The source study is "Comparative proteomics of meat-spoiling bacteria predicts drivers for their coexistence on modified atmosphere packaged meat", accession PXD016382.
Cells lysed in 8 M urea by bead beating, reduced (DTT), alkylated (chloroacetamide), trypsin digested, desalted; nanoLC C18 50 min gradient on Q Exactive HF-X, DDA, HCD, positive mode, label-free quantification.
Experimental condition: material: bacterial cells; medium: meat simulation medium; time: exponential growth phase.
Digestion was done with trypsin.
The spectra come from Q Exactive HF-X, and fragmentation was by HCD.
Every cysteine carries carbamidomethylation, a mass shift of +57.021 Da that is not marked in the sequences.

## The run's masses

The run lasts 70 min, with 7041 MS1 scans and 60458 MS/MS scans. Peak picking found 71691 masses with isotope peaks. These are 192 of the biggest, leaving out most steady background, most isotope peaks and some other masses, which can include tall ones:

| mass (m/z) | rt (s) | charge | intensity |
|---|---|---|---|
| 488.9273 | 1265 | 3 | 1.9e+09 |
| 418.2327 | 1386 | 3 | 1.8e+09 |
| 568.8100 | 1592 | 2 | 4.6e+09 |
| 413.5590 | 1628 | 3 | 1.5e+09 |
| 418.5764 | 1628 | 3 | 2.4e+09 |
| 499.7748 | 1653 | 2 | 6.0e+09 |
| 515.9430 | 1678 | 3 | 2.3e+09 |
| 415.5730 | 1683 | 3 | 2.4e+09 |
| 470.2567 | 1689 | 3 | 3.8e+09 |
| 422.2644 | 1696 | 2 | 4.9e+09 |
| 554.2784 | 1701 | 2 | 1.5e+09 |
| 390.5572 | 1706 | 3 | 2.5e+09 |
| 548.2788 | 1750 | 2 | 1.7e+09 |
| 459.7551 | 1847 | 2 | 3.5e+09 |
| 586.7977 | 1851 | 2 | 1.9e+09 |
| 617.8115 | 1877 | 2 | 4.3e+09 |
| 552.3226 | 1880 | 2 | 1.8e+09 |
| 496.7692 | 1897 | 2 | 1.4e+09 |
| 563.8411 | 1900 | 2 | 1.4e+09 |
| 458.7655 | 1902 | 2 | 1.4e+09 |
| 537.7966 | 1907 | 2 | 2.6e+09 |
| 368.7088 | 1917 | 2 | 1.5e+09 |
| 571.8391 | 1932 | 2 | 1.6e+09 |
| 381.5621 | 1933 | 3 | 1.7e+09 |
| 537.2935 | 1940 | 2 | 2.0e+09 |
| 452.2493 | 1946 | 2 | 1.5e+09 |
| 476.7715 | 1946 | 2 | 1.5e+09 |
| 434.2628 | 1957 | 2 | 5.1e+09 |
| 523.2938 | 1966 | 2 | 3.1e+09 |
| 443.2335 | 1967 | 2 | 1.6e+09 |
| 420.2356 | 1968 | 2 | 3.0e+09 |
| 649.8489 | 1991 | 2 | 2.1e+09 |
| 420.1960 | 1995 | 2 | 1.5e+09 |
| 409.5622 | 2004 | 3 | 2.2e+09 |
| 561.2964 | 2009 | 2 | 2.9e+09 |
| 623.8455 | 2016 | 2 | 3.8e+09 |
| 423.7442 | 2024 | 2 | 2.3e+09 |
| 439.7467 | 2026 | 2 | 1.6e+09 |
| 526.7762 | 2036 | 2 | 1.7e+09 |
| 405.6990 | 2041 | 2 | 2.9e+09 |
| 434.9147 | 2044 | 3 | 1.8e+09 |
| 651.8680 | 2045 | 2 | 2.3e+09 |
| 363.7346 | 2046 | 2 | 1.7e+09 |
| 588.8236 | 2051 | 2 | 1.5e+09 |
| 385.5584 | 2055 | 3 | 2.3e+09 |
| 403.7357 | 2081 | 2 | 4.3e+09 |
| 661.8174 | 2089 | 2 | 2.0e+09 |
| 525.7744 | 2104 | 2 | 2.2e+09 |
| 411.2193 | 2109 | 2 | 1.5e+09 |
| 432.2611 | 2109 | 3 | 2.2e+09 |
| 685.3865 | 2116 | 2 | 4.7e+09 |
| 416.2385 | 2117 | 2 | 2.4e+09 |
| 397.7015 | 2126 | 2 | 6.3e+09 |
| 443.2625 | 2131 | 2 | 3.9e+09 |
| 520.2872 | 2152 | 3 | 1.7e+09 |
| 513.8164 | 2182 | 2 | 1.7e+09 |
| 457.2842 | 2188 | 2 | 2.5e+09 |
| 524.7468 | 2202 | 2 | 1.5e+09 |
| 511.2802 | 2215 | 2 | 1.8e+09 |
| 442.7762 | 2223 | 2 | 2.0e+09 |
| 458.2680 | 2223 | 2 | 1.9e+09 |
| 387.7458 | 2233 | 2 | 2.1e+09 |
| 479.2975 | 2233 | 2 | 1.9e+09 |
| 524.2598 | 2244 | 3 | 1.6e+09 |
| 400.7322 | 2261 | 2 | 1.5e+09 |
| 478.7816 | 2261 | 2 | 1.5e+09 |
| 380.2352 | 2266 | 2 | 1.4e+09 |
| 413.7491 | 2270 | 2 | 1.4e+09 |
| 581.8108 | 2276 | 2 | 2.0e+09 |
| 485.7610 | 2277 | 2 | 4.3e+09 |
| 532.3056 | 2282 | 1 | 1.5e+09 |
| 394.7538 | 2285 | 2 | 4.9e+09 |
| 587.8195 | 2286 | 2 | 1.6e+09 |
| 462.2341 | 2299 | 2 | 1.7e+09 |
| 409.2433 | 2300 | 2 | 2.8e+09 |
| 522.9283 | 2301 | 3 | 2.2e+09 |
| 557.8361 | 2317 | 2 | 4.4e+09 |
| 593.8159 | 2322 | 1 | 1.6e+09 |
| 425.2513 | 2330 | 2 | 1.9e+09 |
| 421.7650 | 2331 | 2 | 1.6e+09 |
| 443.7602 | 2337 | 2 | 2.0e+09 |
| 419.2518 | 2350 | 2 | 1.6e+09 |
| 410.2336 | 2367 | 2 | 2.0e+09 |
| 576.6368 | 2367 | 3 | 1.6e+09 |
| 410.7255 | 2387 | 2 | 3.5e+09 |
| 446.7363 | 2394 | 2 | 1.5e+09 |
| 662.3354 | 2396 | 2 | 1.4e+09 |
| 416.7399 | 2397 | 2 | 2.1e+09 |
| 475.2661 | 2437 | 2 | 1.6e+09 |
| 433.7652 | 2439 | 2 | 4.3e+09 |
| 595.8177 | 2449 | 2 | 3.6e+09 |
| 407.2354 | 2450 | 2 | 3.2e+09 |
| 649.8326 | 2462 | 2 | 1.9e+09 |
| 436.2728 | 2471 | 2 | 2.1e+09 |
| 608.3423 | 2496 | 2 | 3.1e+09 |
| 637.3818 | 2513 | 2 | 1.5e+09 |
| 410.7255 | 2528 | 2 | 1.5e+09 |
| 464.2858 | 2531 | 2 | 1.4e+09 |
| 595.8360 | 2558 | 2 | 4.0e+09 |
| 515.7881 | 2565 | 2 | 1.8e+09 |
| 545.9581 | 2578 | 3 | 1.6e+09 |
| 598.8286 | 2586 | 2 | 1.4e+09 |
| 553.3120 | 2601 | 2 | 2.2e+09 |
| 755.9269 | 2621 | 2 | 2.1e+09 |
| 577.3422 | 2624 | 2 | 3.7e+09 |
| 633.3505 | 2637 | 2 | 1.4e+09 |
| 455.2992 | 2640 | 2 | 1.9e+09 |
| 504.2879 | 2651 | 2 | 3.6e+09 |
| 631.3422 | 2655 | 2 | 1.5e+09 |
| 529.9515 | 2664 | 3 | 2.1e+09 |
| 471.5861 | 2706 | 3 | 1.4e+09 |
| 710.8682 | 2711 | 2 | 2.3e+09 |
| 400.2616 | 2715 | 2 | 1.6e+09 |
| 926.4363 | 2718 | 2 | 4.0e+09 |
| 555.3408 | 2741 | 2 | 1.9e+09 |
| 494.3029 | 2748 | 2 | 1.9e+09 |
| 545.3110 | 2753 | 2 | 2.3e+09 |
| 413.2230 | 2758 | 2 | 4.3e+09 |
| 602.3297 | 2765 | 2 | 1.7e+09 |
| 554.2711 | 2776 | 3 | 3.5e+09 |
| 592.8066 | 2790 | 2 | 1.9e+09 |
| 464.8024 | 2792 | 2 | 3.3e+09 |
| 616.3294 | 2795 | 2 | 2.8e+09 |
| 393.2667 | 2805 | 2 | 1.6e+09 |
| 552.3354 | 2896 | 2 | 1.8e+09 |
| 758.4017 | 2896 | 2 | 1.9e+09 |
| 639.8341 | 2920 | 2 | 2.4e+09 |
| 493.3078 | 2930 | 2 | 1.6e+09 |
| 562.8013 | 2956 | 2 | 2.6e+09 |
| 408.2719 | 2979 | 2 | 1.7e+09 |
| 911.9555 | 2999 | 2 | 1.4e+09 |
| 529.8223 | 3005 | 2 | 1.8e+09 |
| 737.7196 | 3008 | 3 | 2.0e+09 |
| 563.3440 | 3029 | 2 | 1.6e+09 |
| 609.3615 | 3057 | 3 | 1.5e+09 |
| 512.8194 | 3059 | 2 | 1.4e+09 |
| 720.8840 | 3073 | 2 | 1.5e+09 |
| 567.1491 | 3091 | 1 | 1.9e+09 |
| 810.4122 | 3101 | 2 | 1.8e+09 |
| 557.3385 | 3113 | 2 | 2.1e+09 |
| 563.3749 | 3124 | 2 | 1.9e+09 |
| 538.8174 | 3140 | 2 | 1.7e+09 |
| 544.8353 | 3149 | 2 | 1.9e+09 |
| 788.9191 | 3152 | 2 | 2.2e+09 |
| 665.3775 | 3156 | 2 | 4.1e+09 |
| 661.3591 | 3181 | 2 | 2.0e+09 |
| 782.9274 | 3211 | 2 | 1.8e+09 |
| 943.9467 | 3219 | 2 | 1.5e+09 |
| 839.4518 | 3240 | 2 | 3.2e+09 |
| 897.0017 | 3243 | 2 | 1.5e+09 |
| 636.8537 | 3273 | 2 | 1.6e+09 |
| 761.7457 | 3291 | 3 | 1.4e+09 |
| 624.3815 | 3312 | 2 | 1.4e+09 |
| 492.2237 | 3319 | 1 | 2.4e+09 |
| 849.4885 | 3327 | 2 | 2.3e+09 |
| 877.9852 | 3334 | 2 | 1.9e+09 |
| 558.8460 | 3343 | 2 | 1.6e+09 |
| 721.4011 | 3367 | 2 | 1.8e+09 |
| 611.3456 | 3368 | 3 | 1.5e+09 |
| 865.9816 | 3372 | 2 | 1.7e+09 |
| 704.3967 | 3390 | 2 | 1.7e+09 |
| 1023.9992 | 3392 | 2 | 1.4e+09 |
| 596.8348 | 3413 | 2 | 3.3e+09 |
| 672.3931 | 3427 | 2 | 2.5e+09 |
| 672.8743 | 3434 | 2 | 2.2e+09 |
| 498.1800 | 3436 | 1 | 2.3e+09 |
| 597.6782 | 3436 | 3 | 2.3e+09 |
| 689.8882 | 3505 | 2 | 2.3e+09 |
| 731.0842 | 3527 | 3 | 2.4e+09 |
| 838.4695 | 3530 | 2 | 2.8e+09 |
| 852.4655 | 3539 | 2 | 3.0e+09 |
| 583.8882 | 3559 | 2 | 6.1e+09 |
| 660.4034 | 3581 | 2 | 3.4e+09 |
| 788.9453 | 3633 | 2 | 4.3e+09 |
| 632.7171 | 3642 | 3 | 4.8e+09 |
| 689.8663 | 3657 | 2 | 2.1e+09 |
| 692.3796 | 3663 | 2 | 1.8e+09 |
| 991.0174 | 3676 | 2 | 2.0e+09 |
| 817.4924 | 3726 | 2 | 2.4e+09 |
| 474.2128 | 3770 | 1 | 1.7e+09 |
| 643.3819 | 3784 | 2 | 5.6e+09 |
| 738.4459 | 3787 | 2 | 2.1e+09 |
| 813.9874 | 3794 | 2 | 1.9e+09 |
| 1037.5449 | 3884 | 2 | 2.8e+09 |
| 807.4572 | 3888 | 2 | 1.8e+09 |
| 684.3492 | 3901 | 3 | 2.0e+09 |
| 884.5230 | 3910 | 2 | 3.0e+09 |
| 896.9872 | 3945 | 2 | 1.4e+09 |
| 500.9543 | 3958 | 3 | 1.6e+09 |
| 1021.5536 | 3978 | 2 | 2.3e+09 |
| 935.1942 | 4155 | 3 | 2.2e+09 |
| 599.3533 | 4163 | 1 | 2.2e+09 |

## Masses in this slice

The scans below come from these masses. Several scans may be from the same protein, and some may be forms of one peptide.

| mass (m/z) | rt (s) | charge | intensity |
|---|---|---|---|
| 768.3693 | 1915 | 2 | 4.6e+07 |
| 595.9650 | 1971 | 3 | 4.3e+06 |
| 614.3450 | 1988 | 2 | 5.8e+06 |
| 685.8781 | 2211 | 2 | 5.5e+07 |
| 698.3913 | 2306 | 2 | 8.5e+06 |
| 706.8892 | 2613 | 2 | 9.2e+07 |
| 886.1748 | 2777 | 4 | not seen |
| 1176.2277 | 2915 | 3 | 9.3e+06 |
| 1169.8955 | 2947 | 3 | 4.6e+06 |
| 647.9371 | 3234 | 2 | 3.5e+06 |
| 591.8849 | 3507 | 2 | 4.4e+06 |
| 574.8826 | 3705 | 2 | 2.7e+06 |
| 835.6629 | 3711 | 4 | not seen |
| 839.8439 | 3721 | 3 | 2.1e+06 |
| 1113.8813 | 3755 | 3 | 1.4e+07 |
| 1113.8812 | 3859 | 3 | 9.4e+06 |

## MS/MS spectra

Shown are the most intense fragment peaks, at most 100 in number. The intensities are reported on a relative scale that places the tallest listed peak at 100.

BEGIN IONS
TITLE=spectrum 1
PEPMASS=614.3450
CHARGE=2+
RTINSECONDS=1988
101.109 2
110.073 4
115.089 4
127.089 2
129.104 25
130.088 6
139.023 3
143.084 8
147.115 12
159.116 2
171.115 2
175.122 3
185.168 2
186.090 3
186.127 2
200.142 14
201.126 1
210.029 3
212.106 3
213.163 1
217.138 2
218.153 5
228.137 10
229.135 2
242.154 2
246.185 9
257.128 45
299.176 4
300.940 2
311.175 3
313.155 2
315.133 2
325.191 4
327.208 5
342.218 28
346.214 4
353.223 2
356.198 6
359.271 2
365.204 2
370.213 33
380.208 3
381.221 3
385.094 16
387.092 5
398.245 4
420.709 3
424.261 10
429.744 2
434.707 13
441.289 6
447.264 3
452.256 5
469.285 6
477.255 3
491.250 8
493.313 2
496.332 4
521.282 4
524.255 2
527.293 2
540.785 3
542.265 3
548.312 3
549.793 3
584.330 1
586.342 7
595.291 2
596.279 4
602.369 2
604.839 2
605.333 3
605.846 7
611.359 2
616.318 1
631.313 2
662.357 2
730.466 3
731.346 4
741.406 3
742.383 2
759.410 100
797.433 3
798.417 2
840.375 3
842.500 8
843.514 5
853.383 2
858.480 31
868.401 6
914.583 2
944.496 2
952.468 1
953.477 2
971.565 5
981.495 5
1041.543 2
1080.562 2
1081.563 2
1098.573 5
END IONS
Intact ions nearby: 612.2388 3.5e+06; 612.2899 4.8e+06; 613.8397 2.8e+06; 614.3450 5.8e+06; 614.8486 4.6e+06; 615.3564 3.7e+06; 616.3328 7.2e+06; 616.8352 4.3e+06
Peaks accounted for: 101.11 (imm. K) | 115.09 (a2) | 129.10 (y1-H2O) | 130.09 (y1-NH3) | 143.08 (b2) | 147.12 (y1) | 185.17 (internal IV-CO) | 186.09 (internal AN) | 200.14 (y2-H2O) | 201.13 (y2-NH3) | 212.11 (internal PN) | 213.16 (internal IV) | 218.15 (y2) | 228.14 (internal NI) | 229.14 (a3) | 257.13 (b3) | 299.18 (internal ANI) | 311.18 (internal VPN) | 313.16 (internal PNT) | 327.21 (internal NIV) | 342.22 (a4) | 346.21 (y4) | 370.21 (b4) | 380.21 (y8++) | 398.25 (internal ANIV) | 424.26 (internal NIVP) | 429.74 (y9++) | 441.29 (a5) | 447.26 (y5) | 452.26 (b5-NH3) | 469.29 (b5) | 542.27 (internal PNTTGA) | 548.31 (y6) | 662.36 (y7) | 741.41 (y8-H2O) | 742.38 (y8-NH3) | 759.41 (y8) | 858.48 (y9) | 971.57 (y10)
Peptide call: AANIVPNTTGAAK
P(correct): 99%
Source protein: Glyceraldehyde-3-phosphate dehydrogenase (gap, A0A1D2K175)

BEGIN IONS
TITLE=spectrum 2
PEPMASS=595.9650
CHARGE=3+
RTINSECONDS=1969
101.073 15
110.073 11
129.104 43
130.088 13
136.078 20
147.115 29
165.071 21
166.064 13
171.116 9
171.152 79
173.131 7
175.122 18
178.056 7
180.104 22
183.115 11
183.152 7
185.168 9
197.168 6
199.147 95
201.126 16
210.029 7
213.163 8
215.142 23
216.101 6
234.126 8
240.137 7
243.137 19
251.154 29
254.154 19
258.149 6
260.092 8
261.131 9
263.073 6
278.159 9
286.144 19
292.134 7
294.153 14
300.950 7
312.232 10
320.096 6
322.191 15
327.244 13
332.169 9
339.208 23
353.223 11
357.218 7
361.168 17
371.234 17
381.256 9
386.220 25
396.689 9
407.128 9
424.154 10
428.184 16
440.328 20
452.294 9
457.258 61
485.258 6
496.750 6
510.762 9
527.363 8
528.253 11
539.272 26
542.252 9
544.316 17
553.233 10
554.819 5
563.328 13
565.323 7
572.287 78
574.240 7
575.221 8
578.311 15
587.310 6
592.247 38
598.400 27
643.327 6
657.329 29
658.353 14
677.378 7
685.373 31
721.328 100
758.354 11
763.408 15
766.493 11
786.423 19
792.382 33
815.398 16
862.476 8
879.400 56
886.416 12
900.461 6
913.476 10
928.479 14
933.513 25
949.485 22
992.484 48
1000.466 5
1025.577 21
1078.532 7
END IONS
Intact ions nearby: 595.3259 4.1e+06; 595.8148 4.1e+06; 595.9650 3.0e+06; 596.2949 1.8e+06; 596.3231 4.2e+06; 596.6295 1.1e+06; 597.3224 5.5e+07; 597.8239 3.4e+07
Peaks accounted for: 101.07 (imm. Q) | 110.07 (imm. H) | 136.08 (imm. Y) | 175.12 (y1) | 234.13 (b4-H2O++) | 251.15 (b2) | 322.19 (b3) | 386.22 (y3) | 457.26 (y4) | 485.26 (b4) | 542.25 (b10-H2O++) | 572.29 (y5) | 643.33 (b6) | 685.37 (y6) | 758.35 (b7) | 786.42 (y7) | 886.42 (b8) | 900.46 (y8) | 1000.47 (b9)
Peptide call: IHAYTGDQNTLDAPNR
P(correct): 99%
Source protein: Glyceraldehyde-3-phosphate dehydrogenase (gap, A0A1D2K175)

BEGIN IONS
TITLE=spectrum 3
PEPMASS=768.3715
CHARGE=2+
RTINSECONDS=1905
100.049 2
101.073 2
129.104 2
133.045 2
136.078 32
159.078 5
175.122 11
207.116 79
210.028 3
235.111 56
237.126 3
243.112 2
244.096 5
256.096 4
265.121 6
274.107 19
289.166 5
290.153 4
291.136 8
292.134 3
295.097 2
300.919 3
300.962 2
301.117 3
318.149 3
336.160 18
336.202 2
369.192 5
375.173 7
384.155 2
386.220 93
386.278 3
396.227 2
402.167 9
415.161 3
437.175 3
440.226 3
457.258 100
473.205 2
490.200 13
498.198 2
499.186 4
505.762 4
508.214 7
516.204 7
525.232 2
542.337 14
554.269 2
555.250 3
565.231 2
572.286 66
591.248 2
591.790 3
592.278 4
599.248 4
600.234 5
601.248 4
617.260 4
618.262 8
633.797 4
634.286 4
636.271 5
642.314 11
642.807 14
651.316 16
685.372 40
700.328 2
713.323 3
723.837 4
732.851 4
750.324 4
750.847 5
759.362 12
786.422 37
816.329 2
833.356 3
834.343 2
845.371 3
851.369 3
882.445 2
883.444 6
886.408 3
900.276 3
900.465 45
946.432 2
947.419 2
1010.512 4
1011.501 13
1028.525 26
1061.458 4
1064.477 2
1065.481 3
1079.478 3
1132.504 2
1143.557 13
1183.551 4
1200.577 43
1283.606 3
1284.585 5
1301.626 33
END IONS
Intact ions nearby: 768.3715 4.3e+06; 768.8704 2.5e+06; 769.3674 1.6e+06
Against scan 2, this peptide measures about 250.14 Da lighter. The peaks in common include that scan's y1, y3, y4, y5, y6, y7 and y8. Moved by the same mass: scan 2's b4 to 235.11 (b2 here), b7 to 508.21 (b5 here), b8 to 636.27 (b6 here).
Peaks accounted for: 101.07 (imm. Q) | 136.08 (imm. Y) | 159.08 (internal TG) | 175.12 (y1) | 207.12 (a2) | 235.11 (b2) | 237.13 (internal YT-CO) | 243.11 (internal QN) | 244.10 (internal DQ) | 256.10 (internal TGD-H2O) | 265.12 (internal YT) | 274.11 (internal TGD) | 289.17 (y2) | 301.12 (internal GDQ) | 318.15 (b3-H2O) | 336.16 (b3) | 369.19 (y3-NH3) | 375.17 (b4-H2O) | 386.22 (y3) | 402.17 (internal TGDQ) | 415.16 (internal GDQN) | 437.18 (internal YTGD) | 440.23 (y4-NH3) | 457.26 (y4) | 490.20 (b5-H2O) | 505.76 (y9-H2O++) | 508.21 (b5) | 572.29 (y5) | 591.79 (y11-H2O++) | 592.28 (y11-NH3++) | 618.26 (b6-H2O) | 636.27 (b6) | 642.31 (y12-H2O++) | 642.81 (y12-NH3++) | 651.32 (y12++) | 685.37 (y6) | 723.84 (y13-H2O++) | 732.85 (y13++) | 759.36 (p-H2O++) | 786.42 (y7) | 833.36 (b8-H2O) | 834.34 (b8-NH3) | 851.37 (b8) | 883.44 (y8-NH3) | 900.47 (y8) | 946.43 (b9-H2O) | 947.42 (b9-NH3) | 1010.51 (y9-H2O) | 1011.50 (y9-NH3) | 1028.53 (y9) | 1079.48 (b10) | 1132.50 (b11-H2O) | 1143.56 (y10) | 1183.55 (y11-NH3) | 1200.58 (y11) | 1283.61 (y12-H2O) | 1301.63 (y12)
Peptide call: AYTGDQNTLDAPNR
P(correct): 99%
Source protein: Glyceraldehyde-3-phosphate dehydrogenase (gap, A0A1D2K175)

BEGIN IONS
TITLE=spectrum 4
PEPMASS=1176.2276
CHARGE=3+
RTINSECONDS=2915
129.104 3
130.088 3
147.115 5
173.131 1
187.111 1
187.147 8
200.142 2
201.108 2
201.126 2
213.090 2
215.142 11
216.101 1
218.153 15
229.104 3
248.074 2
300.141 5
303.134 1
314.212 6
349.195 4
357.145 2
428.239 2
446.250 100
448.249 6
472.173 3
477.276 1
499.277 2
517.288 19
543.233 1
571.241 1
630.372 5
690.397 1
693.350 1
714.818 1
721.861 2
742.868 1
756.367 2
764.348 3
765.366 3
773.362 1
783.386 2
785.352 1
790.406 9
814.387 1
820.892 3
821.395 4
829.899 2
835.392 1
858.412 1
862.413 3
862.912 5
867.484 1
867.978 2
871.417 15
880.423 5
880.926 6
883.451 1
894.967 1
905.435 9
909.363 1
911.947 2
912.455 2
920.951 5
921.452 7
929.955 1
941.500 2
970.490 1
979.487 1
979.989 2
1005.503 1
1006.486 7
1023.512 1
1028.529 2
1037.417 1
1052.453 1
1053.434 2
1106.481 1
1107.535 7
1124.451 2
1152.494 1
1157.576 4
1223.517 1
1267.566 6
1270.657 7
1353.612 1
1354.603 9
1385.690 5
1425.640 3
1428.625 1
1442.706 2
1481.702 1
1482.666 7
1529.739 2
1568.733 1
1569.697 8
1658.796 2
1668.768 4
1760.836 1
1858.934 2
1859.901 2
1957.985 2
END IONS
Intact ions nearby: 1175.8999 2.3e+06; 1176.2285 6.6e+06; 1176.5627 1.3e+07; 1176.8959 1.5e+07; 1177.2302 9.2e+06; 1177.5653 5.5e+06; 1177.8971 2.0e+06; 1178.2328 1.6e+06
Peaks accounted for: 129.10 (y1-H2O) | 130.09 (y1-NH3) | 147.12 (y1) | 187.11 (internal VS) | 187.15 (a2) | 200.14 (y2-H2O) | 201.11 (internal PM-CO) | 201.13 (y2-NH3) | 215.14 (b2) | 216.10 (internal SGA) | 218.15 (y2) | 229.10 (internal PM) | 248.07 (internal SC) | 300.14 (internal APM) | 303.13 (internal SGAS) | 314.21 (b3) | 349.20 (y3) | 428.24 (y4-H2O) | 446.25 (y4) | 477.28 (b4) | 517.29 (y5) | 630.37 (y6) | 690.40 (b6) | 693.35 (b12++) | 721.86 (b13++) | 756.37 (b14-H2O++) | 785.35 (y15++) | 790.41 (y7) | 820.89 (b15-H2O++) | 821.40 (b15-NH3++) | 829.90 (b15++) | 871.42 (b16-H2O++) | 880.42 (b16++) | 880.93 (b16++ iso1) | 905.44 (y8) | 920.95 (b17-H2O++) | 921.45 (b17-NH3++) | 929.96 (b17++) | 941.50 (b8) | 970.49 (b18-H2O++) | 979.49 (b18++) | 979.99 (b18++ iso1) | 1006.49 (y9) | 1028.53 (b9) | 1107.54 (y10) | 1157.58 (b10) | 1267.57 (y11) | 1270.66 (b11) | 1353.61 (y26-NH3++) | 1354.60 (y12) | 1385.69 (b12) | 1425.64 (y13) | 1442.71 (b13) | 1482.67 (y14) | 1529.74 (b14) | 1569.70 (y15) | 1658.80 (b15) | 1668.77 (y16) | 1957.99 (b18)
Peptide call: TIVYNVNHSELDGSETVVSGASCTTN[Deamidated]CLAPMAK
P(correct): 99%
Source protein: Glyceraldehyde-3-phosphate dehydrogenase (gap, A0A1D2K175)

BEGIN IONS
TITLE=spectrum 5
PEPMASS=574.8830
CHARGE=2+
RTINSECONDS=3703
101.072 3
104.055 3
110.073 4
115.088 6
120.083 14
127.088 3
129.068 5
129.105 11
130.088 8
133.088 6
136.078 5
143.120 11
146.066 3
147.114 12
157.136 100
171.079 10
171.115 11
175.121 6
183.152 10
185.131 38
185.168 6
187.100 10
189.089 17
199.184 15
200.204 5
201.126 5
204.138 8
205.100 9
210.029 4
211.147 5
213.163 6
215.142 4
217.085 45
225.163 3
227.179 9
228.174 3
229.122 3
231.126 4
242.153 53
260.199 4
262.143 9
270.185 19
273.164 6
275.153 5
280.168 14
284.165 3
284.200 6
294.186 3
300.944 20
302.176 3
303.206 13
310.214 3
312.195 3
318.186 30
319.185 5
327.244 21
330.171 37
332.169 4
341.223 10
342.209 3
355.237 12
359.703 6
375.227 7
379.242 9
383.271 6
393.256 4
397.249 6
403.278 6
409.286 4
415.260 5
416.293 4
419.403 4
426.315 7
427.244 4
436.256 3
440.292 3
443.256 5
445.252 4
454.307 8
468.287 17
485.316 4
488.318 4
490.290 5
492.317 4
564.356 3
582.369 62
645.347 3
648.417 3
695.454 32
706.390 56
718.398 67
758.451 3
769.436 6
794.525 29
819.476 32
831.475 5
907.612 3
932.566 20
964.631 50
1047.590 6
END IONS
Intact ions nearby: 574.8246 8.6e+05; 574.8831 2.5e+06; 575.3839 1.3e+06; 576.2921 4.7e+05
Peaks accounted for: 129.11 (y1-H2O) | 130.09 (y1-NH3) | 147.11 (y1) | 157.14 (a2) | 185.13 (b2) | 204.14 (y2) | 242.15 (b3) | 270.19 (internal GLV) | 280.17 (internal LPS[Dehydrated]) | 284.20 (internal IGL) | 303.21 (y3) | 327.24 (a4) | 355.24 (b4) | 379.24 (internal VLPS[Dehydrated]) | 383.27 (internal IGLV) | 393.26 (internal LPS[Dehydrated]L) | 416.29 (y4) | 426.32 (a5) | 454.31 (b5) | 468.29 (y5-NH3) | 485.32 (y5) | 564.36 (y6-H2O) | 582.37 (y6) | 695.45 (y7) | 794.53 (y8) | 907.61 (y9) | 964.63 (y10)
Peptide call: AIGLVLPS[Dehydrated]LVGK
P(correct): 90%
Source protein: Glyceraldehyde-3-phosphate dehydrogenase (gap, A0A1D2K175)

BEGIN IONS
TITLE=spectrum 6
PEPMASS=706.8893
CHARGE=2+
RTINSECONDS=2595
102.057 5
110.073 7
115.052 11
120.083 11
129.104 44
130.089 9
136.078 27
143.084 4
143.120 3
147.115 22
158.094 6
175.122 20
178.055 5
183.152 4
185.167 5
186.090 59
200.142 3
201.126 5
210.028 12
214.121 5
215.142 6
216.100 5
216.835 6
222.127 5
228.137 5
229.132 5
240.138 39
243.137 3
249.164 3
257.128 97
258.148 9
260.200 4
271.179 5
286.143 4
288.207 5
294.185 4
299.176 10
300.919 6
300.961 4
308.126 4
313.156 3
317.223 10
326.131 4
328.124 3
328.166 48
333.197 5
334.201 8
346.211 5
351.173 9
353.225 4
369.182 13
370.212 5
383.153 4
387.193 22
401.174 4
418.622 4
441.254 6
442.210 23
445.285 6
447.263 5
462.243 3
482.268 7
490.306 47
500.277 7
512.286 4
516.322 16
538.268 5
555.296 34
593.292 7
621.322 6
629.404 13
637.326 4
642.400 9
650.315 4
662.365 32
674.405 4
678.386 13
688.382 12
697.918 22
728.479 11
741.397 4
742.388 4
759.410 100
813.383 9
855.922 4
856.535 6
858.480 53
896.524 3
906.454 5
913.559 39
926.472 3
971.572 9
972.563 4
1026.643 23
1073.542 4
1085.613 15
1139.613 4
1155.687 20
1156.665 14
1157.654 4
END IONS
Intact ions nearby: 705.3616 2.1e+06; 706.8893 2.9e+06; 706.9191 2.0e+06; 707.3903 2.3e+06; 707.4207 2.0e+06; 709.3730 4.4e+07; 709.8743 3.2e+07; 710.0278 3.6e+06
Relative to scan 1, the neutral mass is about 185.09 Da heavier. The peaks in common include that scan's y1, y4, y5, y8, y9 and y10. Shifted by that mass: scan 1's b2 to 328.17 (b4 here), b3 to 442.21 (b5 here), b4 to 555.30 (b6 here).
Peaks accounted for: 115.05 (b1) | 129.10 (y1-H2O) | 130.09 (y1-NH3) | 143.08 (internal AA) | 147.12 (y1) | 158.09 (a2) | 186.09 (b2) | 200.14 (y2-H2O) | 201.13 (y2-NH3) | 214.12 (internal AAA) | 216.10 (internal NT) | 228.14 (internal NI) | 229.13 (a3) | 257.13 (b3) | 271.18 (y3-H2O) | 299.18 (internal ANI) | 313.16 (internal PNT) | 328.17 (b4) | 346.21 (y4) | 370.21 (internal AANI) | 442.21 (b5) | 447.26 (y5) | 538.27 (b6-NH3) | 555.30 (b6) | 741.40 (y8-H2O) | 742.39 (y8-NH3) | 759.41 (y8) | 858.48 (y9) | 971.57 (y10) | 1085.61 (y11) | 1139.61 (y12-NH3)
Peptide call: [Carbamyl]-AAAANIVPNTTGAAK
P(correct): 90%
Source protein: Glyceraldehyde-3-phosphate dehydrogenase (gap, A0A1D2K175)

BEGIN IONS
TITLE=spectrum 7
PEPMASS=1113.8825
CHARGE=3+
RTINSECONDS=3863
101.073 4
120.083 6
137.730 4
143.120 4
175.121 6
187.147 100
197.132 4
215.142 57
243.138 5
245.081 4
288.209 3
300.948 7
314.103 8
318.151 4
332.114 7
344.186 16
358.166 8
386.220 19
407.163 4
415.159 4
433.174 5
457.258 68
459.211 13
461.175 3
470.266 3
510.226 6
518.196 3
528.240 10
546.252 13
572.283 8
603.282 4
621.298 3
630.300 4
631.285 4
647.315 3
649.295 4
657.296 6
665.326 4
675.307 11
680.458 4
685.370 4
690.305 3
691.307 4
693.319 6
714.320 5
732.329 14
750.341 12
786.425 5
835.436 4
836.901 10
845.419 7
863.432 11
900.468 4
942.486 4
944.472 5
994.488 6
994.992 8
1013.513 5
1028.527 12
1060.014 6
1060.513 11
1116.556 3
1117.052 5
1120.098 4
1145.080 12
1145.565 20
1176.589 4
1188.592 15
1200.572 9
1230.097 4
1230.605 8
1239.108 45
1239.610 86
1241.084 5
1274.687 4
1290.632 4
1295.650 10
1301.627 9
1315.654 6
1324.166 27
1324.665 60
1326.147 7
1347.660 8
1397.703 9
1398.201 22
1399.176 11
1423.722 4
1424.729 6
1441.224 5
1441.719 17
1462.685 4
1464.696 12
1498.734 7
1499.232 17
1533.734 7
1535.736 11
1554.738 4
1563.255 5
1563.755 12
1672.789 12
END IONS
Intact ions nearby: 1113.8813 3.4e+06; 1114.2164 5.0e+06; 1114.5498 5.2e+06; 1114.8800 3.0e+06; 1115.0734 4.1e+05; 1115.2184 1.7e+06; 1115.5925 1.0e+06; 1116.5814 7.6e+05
Compared with scan 2, the neutral mass is about 1553.75 Da heavier. Recurring here: that scan's y1, y3, y4, y5, y6, y7 and y8.
Peaks accounted for: 101.07 (imm. Q) | 120.08 (imm. F) | 175.12 (y1) | 187.15 (a2) | 197.13 (b2-H2O) | 215.14 (b2) | 243.14 (internal LE) | 245.08 (internal ED) | 314.10 (internal EDS-H2O) | 332.11 (internal EDS) | 344.19 (b3) | 358.17 (internal LED) | 386.22 (y3) | 407.16 (internal DSFG) | 457.26 (y4) | 459.21 (b4) | 528.24 (b5-H2O) | 546.25 (b5) | 572.28 (y5) | 665.33 (a6) | 675.31 (b6-H2O) | 685.37 (y6) | 693.32 (b6) | 732.33 (b7-H2O) | 750.34 (b7) | 786.43 (y7) | 835.44 (a8) | 836.90 (y15++) | 845.42 (b8-H2O) | 863.43 (b8) | 900.47 (y8) | 994.49 (y18++) | 994.99 (y18++ iso1) | 1028.53 (y9) | 1060.01 (y19++) | 1060.51 (y19++ iso1) | 1116.56 (y20++) | 1117.05 (y20++ iso1) | 1145.08 (y21++) | 1188.59 (y22++) | 1200.57 (y11) | 1230.10 (y23-H2O++) | 1230.61 (y23-NH3++) | 1239.11 (y23++) | 1239.61 (y23++ iso1) | 1295.65 (y24++) | 1301.63 (y12) | 1315.65 (y25-NH3++) | 1324.17 (y25++) | 1324.67 (y25++ iso1) | 1397.70 (y26++) | 1398.20 (y26++ iso1) | 1441.22 (y27++) | 1441.72 (y27++ iso1) | 1464.70 (y13) | 1498.73 (y28++) | 1499.23 (y28++ iso1) | 1535.74 (y14) | 1563.26 (y29++) | 1563.76 (y29++ iso1) | 1672.79 (y15)
Peptide call: TLEDSFGITSGLMTTIHAYTGDQNTLDAPNR
P(correct): 99%
Source protein: Glyceraldehyde-3-phosphate dehydrogenase (gap, A0A1D2K175)

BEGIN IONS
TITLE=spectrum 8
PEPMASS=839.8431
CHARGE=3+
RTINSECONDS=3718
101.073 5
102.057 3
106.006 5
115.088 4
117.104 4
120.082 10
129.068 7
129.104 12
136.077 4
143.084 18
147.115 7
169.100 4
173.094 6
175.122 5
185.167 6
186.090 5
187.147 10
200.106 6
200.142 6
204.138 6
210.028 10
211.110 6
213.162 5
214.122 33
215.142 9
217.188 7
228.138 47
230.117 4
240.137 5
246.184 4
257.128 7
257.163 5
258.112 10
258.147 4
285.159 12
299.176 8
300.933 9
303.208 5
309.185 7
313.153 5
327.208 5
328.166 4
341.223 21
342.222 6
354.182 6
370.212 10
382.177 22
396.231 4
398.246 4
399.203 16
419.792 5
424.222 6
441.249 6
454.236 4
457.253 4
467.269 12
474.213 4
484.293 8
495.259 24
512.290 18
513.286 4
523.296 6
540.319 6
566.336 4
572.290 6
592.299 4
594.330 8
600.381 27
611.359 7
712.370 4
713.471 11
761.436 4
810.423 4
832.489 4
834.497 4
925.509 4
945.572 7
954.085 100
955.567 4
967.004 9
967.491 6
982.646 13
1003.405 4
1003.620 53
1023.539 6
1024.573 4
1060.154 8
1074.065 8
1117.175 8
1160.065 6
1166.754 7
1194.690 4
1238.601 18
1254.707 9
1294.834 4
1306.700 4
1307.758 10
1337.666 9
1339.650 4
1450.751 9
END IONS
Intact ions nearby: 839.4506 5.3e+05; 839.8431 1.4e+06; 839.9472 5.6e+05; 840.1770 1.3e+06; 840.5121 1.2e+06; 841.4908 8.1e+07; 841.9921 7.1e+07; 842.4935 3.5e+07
Relative to scan 5, this peptide measures about 1368.76 Da heavier. Shared peaks include scan 5's y1, y2 and y3.
Peaks accounted for: 101.07 (internal GA-CO) | 115.09 (a2) | 129.07 (internal GA) | 129.10 (y1-H2O) | 143.08 (b2) | 147.12 (y1) | 185.17 (internal IV-CO) | 186.09 (internal AN) | 200.11 (internal GAA) | 200.14 (internal AK) | 204.14 (y2) | 213.16 (internal IV) | 214.12 (b3) | 228.14 (internal NI) | 230.12 (internal TGA) | 257.13 (internal AAN) | 257.16 (a4) | 285.16 (b4) | 299.18 (internal ANI) | 303.21 (y3) | 313.15 (internal PNT) | 327.21 (internal NIV) | 328.17 (internal AAAN) | 370.21 (internal AANI) | 382.18 (b5-NH3) | 398.25 (internal ANIV) | 399.20 (b5) | 484.29 (a6) | 495.26 (b6-NH3) | 512.29 (b6) | 594.33 (b7-NH3) | 600.38 (y6) | 611.36 (b7) | 713.47 (y7) | 945.57 (y20-NH3++) | 954.09 (y20++) | 982.65 (y10) | 1003.62 (y21++) | 1060.15 (y22++) | 1117.18 (y23++) | 1166.75 (y12)
Peptide call: AAAANIVPNTTGAAKAIGLVLPSLVGK
P(correct): 99%
Source protein: Glyceraldehyde-3-phosphate dehydrogenase (gap, A0A1D2K175)

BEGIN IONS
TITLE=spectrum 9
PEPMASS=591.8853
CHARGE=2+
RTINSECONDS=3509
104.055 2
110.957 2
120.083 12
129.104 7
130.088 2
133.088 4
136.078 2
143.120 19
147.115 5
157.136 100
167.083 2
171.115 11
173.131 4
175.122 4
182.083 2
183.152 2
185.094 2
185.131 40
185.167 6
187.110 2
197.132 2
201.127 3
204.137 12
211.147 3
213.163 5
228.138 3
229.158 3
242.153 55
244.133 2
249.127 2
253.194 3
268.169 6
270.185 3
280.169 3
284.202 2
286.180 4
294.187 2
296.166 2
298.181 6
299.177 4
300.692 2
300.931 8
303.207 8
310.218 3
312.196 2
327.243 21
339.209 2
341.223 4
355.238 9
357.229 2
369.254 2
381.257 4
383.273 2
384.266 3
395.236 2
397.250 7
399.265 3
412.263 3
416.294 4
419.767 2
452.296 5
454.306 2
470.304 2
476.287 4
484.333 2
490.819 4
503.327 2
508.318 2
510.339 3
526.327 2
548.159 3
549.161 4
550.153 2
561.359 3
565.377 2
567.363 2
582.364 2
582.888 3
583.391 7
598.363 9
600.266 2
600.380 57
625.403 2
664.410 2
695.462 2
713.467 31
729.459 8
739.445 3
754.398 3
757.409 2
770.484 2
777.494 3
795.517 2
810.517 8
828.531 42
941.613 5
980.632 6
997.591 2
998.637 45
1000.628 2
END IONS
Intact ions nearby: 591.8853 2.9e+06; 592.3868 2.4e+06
Peaks accounted for: nothing assigned
Peptide call: no reliable match

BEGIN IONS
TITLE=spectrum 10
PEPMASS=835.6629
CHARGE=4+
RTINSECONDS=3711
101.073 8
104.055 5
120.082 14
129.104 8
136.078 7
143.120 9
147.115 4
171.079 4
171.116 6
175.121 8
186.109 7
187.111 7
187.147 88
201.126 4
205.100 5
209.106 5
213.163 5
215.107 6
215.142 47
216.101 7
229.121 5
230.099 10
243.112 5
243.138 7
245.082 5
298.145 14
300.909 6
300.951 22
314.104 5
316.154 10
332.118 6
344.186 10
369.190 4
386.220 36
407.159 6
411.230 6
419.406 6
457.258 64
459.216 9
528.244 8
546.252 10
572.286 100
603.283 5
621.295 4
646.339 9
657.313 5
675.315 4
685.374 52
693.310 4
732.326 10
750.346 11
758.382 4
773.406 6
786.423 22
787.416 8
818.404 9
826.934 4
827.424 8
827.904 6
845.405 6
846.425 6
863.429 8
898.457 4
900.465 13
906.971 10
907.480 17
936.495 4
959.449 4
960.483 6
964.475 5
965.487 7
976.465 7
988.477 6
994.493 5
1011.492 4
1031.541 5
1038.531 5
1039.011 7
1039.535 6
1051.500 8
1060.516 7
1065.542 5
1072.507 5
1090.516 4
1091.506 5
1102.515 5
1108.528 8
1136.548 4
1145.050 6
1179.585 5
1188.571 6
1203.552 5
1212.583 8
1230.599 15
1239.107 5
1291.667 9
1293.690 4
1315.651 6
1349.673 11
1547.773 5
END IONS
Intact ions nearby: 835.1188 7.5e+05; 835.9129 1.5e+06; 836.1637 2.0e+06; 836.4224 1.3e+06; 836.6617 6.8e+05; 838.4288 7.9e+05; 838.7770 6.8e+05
The same neutral mass as scan 7, at another charge, but 3 min earlier. The peaks in common include that scan's y4, y5, y6, y7, y8, y18++, y22++ and y23++.
Peaks accounted for: 101.07 (imm. Q) | 104.06 (imm. M) | 120.08 (imm. F) | 136.08 (imm. Y) | 143.12 (internal GI-CO) | 171.12 (internal GI) | 175.12 (y1) | 187.15 (a2) | 201.13 (internal LD-CO) | 205.10 (internal FG) | 209.11 (internal HA) | 215.14 (b2) | 216.10 (internal NT) | 229.12 (internal LD) | 243.11 (internal QN) | 243.14 (internal LE) | 245.08 (internal ED) | 344.19 (b3) | 369.19 (y3-NH3) | 386.22 (y3) | 407.16 (internal DSFG) | 457.26 (y4) | 459.22 (b4) | 528.24 (b5-H2O) | 546.25 (b5) | 572.29 (y5) | 675.32 (b6-H2O) | 685.37 (y6) | 693.31 (b6) | 732.33 (b7-H2O) | 750.35 (b7) | 786.42 (y7) | 827.90 (y15-H2O++) | 845.41 (b8-H2O) | 863.43 (b8) | 900.47 (y8) | 964.48 (b9) | 994.49 (y18++) | 1011.49 (y9-NH3) | 1051.50 (b10) | 1090.52 (b11-H2O) | 1108.53 (b11) | 1136.55 (y21-NH3++) | 1179.59 (y22-H2O++) | 1188.57 (y22++) | 1230.60 (y23-NH3++) | 1239.11 (y23++) | 1315.65 (y25-NH3++)
Peptide call: TLEDSFGITSGLMTTIHAYTGDQNTLDAPNR
P(correct): 99%
Source protein: Glyceraldehyde-3-phosphate dehydrogenase (gap, A0A1D2K175)

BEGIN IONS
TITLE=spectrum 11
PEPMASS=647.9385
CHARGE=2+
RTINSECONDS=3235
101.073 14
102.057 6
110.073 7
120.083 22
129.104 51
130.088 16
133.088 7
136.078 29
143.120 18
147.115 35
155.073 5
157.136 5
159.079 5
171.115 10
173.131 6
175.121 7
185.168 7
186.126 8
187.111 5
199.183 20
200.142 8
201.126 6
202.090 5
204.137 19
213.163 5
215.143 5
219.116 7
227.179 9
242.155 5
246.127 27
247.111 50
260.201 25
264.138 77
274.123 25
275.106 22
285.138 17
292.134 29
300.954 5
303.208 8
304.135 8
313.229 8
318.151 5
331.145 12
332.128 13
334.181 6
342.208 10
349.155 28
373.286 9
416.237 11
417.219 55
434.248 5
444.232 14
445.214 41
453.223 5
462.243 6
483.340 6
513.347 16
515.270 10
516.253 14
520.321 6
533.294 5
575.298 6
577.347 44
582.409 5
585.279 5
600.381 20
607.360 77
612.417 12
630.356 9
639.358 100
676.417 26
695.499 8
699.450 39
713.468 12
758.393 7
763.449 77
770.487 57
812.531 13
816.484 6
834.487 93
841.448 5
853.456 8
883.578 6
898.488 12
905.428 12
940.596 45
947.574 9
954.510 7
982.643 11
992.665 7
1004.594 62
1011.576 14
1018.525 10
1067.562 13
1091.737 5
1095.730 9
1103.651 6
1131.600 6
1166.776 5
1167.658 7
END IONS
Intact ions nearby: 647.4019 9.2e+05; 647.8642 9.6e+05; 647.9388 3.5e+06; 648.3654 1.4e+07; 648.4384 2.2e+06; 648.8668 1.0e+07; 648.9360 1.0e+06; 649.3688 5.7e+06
Compared with scan 8, the neutral mass is about 1222.65 Da lighter. Shared peaks include that scan's y1, y2, y3, y6, y7, y10 and y12.
Peaks accounted for: 129.10 (y1-H2O) | 130.09 (y1-NH3) | 147.12 (y1) | 186.13 (y2-H2O) | 187.11 (y2-NH3) | 200.14 (b2) | 204.14 (y2) | 303.21 (y3) | 313.23 (b3) | 483.34 (b5) | 582.41 (b6) | 600.38 (y6) | 695.50 (b7) | 713.47 (y7) | 812.53 (y8) | 982.64 (y10) | 992.67 (b10) | 1091.74 (b11) | 1095.73 (y11) | 1166.78 (y12)
Peptide call: KAIGLVLPSLVGK
P(correct): 90%
Source protein: Glyceraldehyde-3-phosphate dehydrogenase (gap, A0A1D2K175)

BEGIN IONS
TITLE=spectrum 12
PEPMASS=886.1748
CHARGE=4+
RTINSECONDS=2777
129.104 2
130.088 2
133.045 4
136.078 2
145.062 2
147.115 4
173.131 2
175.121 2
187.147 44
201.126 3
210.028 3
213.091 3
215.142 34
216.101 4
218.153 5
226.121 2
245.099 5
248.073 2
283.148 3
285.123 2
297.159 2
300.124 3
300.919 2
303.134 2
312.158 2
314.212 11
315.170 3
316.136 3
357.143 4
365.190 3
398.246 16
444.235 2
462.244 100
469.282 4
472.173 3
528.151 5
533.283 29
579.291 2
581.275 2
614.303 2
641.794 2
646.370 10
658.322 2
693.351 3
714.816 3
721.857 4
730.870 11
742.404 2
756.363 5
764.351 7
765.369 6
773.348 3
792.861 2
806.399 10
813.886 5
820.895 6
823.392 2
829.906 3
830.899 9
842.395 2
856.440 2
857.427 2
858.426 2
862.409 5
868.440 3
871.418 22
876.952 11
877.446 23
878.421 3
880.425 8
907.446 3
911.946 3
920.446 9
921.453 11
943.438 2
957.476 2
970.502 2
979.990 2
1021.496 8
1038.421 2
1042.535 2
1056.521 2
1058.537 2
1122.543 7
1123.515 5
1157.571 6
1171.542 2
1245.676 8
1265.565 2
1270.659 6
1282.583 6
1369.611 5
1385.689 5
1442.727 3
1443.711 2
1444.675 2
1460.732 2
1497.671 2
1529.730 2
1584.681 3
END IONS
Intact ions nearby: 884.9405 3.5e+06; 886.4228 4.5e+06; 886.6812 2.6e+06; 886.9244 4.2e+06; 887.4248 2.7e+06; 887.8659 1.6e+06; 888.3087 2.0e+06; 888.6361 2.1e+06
Compared with scan 4, the neutral mass is about 15.01 Da heavier. Recurring here: scan 4's b11, b12, b12++, b13++, b15++, b16++, y1 and y2. Shifted by that mass: that scan's y8 to 920.45, y9 to 1021.50, y10 to 1122.54, y11 to 1282.58, y12 to 1369.61.
Peaks accounted for: 129.10 (y1-H2O) | 130.09 (y1-NH3) | 133.05 (imm. C(cam)) | 136.08 (imm. Y) | 145.06 (internal GS) | 147.12 (y1) | 187.15 (a2) | 201.13 (y2-NH3) | 215.14 (b2) | 216.10 (internal TN) | 218.15 (y2) | 245.10 (internal PM[Oxidation]) | 248.07 (internal SC) | 303.13 (internal SGAS) | 314.21 (b3) | 315.17 (internal VSGA) | 316.14 (internal APM[Oxidation]) | 365.19 (y3) | 398.25 (y4-CH4SO) | 444.24 (y4-H2O) | 462.24 (y4) | 469.28 (y5-CH4SO) | 533.28 (y5) | 579.29 (b10++) | 641.79 (y11++) | 646.37 (y6) | 693.35 (b12++) | 721.86 (b13++) | 742.40 (y7-CH4SO) | 756.36 (b14-H2O++) | 765.37 (b14++) | 792.86 (y15++) | 806.40 (y7) | 820.90 (b15-H2O++) | 829.91 (b15++) | 842.40 (y16++) | 871.42 (b16-H2O++) | 880.43 (b16++) | 920.45 (y8) | 1021.50 (y9) | 1122.54 (y10) | 1157.57 (b10) | 1270.66 (b11) | 1282.58 (y11) | 1369.61 (y12) | 1385.69 (b12) | 1497.67 (y14)
Peptide call: TIVYNVNHSELDGSETVVSGASCTTNCLAPM[Oxidation]AK
P(correct): 99%
Source protein: Glyceraldehyde-3-phosphate dehydrogenase (gap, A0A1D2K175)

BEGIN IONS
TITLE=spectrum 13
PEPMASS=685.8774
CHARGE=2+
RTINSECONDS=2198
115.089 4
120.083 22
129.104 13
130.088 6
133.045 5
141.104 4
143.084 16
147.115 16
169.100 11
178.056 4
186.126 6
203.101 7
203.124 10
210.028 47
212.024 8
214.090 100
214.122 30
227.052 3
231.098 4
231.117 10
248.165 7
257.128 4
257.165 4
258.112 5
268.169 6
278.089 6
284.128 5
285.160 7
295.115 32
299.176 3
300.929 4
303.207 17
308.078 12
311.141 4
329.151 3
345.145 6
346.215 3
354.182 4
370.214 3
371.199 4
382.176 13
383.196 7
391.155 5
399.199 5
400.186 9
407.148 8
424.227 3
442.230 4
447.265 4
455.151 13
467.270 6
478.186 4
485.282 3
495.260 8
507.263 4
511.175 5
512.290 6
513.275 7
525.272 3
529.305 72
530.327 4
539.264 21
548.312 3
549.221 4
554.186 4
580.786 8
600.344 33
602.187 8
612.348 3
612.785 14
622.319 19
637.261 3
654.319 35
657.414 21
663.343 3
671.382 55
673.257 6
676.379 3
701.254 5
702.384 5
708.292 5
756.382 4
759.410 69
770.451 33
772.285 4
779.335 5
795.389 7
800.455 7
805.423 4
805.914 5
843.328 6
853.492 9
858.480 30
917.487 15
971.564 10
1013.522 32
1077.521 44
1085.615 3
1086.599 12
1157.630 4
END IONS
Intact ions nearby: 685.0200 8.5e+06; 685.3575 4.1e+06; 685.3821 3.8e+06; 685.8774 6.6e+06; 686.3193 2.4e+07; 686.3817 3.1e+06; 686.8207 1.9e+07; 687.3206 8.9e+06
Compared with scan 6, the neutral mass is about 42.02 Da lighter. The peaks in common include that scan's y1, y4, y5, y8, y9 and y10. Shifted by that mass: scan 6's b5 to 400.19, b6 to 513.28.
Peaks accounted for: 115.09 (a2) | 129.10 (y1-H2O) | 130.09 (y1-NH3) | 143.08 (b2) | 147.12 (y1) | 186.13 (a3) | 214.12 (b3) | 257.17 (a4) | 258.11 (internal AAN[Deamidated]) | 285.16 (b4) | 329.15 (internal AAAN[Deamidated]) | 346.22 (y4) | 371.20 (y8-H2O++) | 382.18 (b5-H2O) | 400.19 (b5) | 447.27 (y5) | 485.28 (a6) | 495.26 (b6-H2O) | 513.28 (b6) | 548.31 (y6) | 612.35 (b7) | 759.41 (y8) | 858.48 (y9) | 971.56 (y10) | 1086.60 (y11) | 1157.63 (y12)
Peptide call: AAAAN[Deamidated]IVPNTTGAAK
P(correct): 99%
Source protein: Glyceraldehyde-3-phosphate dehydrogenase (gap, A0A1D2K175)

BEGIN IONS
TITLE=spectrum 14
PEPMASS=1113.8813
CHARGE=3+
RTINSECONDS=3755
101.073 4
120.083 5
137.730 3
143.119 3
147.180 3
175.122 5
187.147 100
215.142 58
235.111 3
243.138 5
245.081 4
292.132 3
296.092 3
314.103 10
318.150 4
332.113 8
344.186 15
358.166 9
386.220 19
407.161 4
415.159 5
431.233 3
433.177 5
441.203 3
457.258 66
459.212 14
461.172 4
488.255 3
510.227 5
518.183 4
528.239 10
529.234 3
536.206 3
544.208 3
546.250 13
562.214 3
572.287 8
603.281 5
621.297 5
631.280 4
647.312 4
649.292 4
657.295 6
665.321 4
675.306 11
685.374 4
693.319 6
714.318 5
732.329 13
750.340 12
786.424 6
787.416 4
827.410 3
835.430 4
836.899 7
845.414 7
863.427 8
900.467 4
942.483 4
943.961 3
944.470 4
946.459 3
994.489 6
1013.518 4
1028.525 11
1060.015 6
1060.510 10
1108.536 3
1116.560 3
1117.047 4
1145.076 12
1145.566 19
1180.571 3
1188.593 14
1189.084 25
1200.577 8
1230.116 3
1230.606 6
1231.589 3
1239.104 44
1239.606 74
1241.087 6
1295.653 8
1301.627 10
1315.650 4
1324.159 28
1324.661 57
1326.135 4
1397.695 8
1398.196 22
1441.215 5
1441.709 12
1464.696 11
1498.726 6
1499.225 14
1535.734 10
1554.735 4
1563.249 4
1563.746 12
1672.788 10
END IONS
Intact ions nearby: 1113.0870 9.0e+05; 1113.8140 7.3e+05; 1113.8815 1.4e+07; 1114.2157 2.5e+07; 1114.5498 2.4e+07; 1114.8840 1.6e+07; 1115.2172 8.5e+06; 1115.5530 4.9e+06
Same neutral mass as scan 10, at another charge. The peaks in common include scan 10's y4, y5, y6, y7, y8, y18++, y22++ and y23++.
Peaks accounted for: 101.07 (imm. Q) | 120.08 (imm. F) | 175.12 (y1) | 187.15 (a2) | 215.14 (b2) | 235.11 (internal SF) | 243.14 (internal LE) | 245.08 (internal ED) | 292.13 (internal SFG) | 314.10 (internal EDS-H2O) | 332.11 (internal EDS) | 344.19 (b3) | 358.17 (internal LED) | 386.22 (y3) | 407.16 (internal DSFG) | 441.20 (b4-H2O) | 457.26 (y4) | 459.21 (b4) | 528.24 (b5-H2O) | 546.25 (b5) | 572.29 (y5) | 665.32 (a6) | 675.31 (b6-H2O) | 685.37 (y6) | 693.32 (b6) | 732.33 (b7-H2O) | 750.34 (b7) | 786.42 (y7) | 835.43 (a8) | 836.90 (y15++) | 845.41 (b8-H2O) | 863.43 (b8) | 900.47 (y8) | 943.96 (y17++) | 944.47 (y17++ iso1) | 946.46 (b9-H2O) | 994.49 (y18++) | 1028.53 (y9) | 1060.02 (y19++) | 1060.51 (y19++ iso1) | 1108.54 (b11) | 1116.56 (y20++) | 1145.08 (y21++) | 1188.59 (y22++) | 1189.08 (y22++ iso1) | 1200.58 (y11) | 1230.61 (y23-NH3++) | 1239.10 (y23++) | 1239.61 (y23++ iso1) | 1295.65 (y24++) | 1301.63 (y12) | 1315.65 (y25-NH3++) | 1324.16 (y25++) | 1324.66 (y25++ iso1) | 1397.70 (y26++) | 1398.20 (y26++ iso1) | 1441.22 (y27++) | 1441.71 (y27++ iso1) | 1464.70 (y13) | 1498.73 (y28++) | 1499.23 (y28++ iso1) | 1535.73 (y14) | 1563.25 (y29++) | 1563.75 (y29++ iso1) | 1672.79 (y15)
Peptide call: TLEDSFGITSGLMTTIHAYTGDQNTLDAPNR
P(correct): 99%
Source protein: Glyceraldehyde-3-phosphate dehydrogenase (gap, A0A1D2K175)

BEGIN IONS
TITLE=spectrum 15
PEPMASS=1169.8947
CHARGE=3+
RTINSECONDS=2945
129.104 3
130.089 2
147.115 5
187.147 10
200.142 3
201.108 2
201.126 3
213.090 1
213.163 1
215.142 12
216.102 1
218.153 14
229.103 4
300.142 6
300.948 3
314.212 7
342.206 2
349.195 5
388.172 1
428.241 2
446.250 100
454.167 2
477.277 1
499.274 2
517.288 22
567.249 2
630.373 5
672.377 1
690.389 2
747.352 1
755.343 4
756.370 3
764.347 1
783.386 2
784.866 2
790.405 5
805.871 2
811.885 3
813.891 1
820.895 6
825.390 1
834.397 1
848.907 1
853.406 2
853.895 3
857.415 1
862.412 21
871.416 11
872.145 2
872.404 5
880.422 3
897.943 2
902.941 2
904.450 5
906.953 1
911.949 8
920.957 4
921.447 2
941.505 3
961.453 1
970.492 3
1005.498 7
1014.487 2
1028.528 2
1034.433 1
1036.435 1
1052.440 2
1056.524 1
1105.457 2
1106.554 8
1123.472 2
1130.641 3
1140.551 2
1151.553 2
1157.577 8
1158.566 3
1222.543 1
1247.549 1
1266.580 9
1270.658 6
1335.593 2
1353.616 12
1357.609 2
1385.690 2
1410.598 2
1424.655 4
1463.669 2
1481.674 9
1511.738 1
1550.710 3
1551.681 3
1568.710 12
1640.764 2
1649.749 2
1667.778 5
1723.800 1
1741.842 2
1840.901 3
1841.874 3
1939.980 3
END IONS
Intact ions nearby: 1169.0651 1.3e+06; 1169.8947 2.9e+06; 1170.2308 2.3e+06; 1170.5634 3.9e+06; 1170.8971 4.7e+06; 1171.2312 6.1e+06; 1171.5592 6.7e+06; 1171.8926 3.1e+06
Compared with scan 4, this peptide measures about 19.00 Da lighter. Recurring here: that scan's b12, y1, y2, y3, y4, y5, y6 and y7.
Peaks accounted for: 129.10 (y1-H2O) | 130.09 (y1-NH3) | 147.12 (y1) | 187.15 (a2) | 200.14 (y2-H2O) | 201.11 (internal PM-CO) | 201.13 (y2-NH3) | 213.16 (internal IV) | 215.14 (b2) | 216.10 (internal TN) | 218.15 (y2) | 229.10 (internal PM) | 300.14 (internal APM) | 314.21 (b3) | 349.20 (y3) | 388.17 (internal NCL) | 428.24 (y4-H2O) | 446.25 (y4) | 477.28 (b4) | 517.29 (y5) | 630.37 (y6) | 672.38 (b6-H2O) | 690.39 (b6) | 756.37 (b14++) | 790.41 (y7) | 811.89 (b15-H2O++) | 820.90 (b15++) | 825.39 (y16-H2O++) | 834.40 (y16++) | 862.41 (b16-H2O++) | 871.42 (b16++) | 904.45 (y8) | 911.95 (b17-H2O++) | 920.96 (b17++) | 941.51 (b8) | 970.49 (b18++) | 1005.50 (y9) | 1028.53 (b9) | 1106.55 (y10) | 1140.55 (b10-NH3) | 1157.58 (b10) | 1266.58 (y11) | 1270.66 (b11) | 1335.59 (y12-H2O) | 1353.62 (y12) | 1385.69 (b12) | 1424.66 (y13) | 1463.67 (y14-H2O) | 1481.67 (y14) | 1511.74 (b14) | 1550.71 (y15-H2O) | 1551.68 (y15-NH3) | 1568.71 (y15) | 1640.76 (b15) | 1667.78 (y16) | 1741.84 (b16) | 1840.90 (b17) | 1939.98 (b18)
Peptide call: TIVYNVNHSELDGS[Dehydrated]ETVVSGASCTTNCLAPMAK
P(correct): 70%
Close rivals: TIVYNVNHSELD[Dehydrated]GSETVVSGASCTTNCLAPMAK (prob. 10%); TIVYNVNHSELDGSE[Dehydrated]TVVSGASCTTNCLAPMAK (prob. 10%); none of these (prob. 10%)
Too few site-determining ions to place the modification firmly.
Source protein: Glyceraldehyde-3-phosphate dehydrogenase (gap, A0A1D2K175)

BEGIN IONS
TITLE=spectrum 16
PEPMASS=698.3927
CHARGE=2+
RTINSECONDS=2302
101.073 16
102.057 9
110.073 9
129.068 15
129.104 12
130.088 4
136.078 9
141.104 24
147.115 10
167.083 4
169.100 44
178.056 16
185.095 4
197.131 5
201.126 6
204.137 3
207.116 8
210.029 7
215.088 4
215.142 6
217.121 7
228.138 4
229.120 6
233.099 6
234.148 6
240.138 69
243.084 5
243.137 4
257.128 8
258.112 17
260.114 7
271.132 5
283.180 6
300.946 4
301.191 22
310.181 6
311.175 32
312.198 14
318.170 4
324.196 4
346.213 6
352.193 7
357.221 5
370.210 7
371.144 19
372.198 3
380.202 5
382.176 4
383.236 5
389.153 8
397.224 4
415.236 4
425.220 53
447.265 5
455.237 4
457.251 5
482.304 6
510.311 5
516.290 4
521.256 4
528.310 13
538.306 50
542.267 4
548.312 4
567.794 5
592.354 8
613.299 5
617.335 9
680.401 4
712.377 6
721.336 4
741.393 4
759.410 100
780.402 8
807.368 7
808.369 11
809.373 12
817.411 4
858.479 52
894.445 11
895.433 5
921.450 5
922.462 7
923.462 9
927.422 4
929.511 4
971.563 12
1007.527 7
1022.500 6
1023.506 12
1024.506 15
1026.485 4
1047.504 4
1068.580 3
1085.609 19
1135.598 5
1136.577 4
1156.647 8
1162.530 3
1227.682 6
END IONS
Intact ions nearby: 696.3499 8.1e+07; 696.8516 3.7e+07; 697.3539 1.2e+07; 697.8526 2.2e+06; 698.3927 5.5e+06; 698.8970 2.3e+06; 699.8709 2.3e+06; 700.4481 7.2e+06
Relative to scan 6, the neutral mass is about 16.99 Da lighter. Shared peaks include scan 6's y1, y4, y5, y8, y9, y10 and y11. Moved by the same mass: that scan's b2 to 169.10, b3 to 240.14, b4 to 311.18, b5 to 425.22, b6 to 538.31.
Peaks accounted for: 101.07 (internal GA-CO) | 129.07 (internal GA) | 129.10 (y1-H2O) | 130.09 (y1-NH3) | 141.10 (a2) | 147.12 (y1) | 169.10 (b2) | 197.13 (internal VP) | 201.13 (y2-NH3) | 228.14 (internal NI) | 240.14 (b3) | 257.13 (internal AAN) | 283.18 (a4) | 311.18 (b4) | 346.21 (y4) | 397.22 (a5) | 425.22 (b5) | 447.27 (y5) | 510.31 (a6) | 538.31 (b6) | 542.27 (internal PNTTGA) | 548.31 (y6) | 741.39 (y8-H2O) | 759.41 (y8) | 858.48 (y9) | 971.56 (y10) | 1068.58 (y11-NH3) | 1085.61 (y11) | 1156.65 (y12) | 1227.68 (y13)
Peptide call: [Delta:H(2)C(2)]-AAAANIVPNTTGAAK
P(correct): 90%
Source protein: Glyceraldehyde-3-phosphate dehydrogenase (gap, A0A1D2K175)

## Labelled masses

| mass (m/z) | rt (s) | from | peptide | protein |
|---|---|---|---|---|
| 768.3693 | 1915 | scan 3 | AYTGDQNTLDAPNR | gap |
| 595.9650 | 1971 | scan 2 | IHAYTGDQNTLDAPNR | gap |
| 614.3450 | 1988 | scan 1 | AANIVPNTTGAAK | gap |
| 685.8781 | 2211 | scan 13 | AAAAN[Deamidated]IVPNTTGAAK | gap |
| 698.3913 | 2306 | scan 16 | [Delta:H(2)C(2)]-AAAANIVPNTTGAAK | gap |
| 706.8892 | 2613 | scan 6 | [Carbamyl]-AAAANIVPNTTGAAK | gap |
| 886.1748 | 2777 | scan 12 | TIVYNVNHSELDGSETVVSGASCTTNCLAPM[Oxidation]AK | gap |
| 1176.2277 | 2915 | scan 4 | TIVYNVNHSELDGSETVVSGASCTTN[Deamidated]CLAPMAK | gap |
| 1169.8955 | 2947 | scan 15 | TIVYNVNHSELDGS[Dehydrated]ETVVSGASCTTNCLAPMAK (site uncertain) | gap |
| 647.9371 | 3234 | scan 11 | KAIGLVLPSLVGK | gap |
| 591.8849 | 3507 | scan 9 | no label | - |
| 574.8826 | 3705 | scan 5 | AIGLVLPS[Dehydrated]LVGK | gap |
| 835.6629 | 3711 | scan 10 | TLEDSFGITSGLMTTIHAYTGDQNTLDAPNR | gap |
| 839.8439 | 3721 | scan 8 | AAAANIVPNTTGAAKAIGLVLPSLVGK | gap |
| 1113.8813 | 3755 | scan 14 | TLEDSFGITSGLMTTIHAYTGDQNTLDAPNR | gap |
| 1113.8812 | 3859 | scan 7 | TLEDSFGITSGLMTTIHAYTGDQNTLDAPNR | gap |

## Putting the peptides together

- Scans 1, 2, 3, 4, 5, 6, 7, 8, 10, 11, 12, 13, 14, 15 and 16: 9 peptides of Glyceraldehyde-3-phosphate dehydrogenase (gap, A0A1D2K175). These scans cover residues 129-192 and 201-227 of its 338 residues.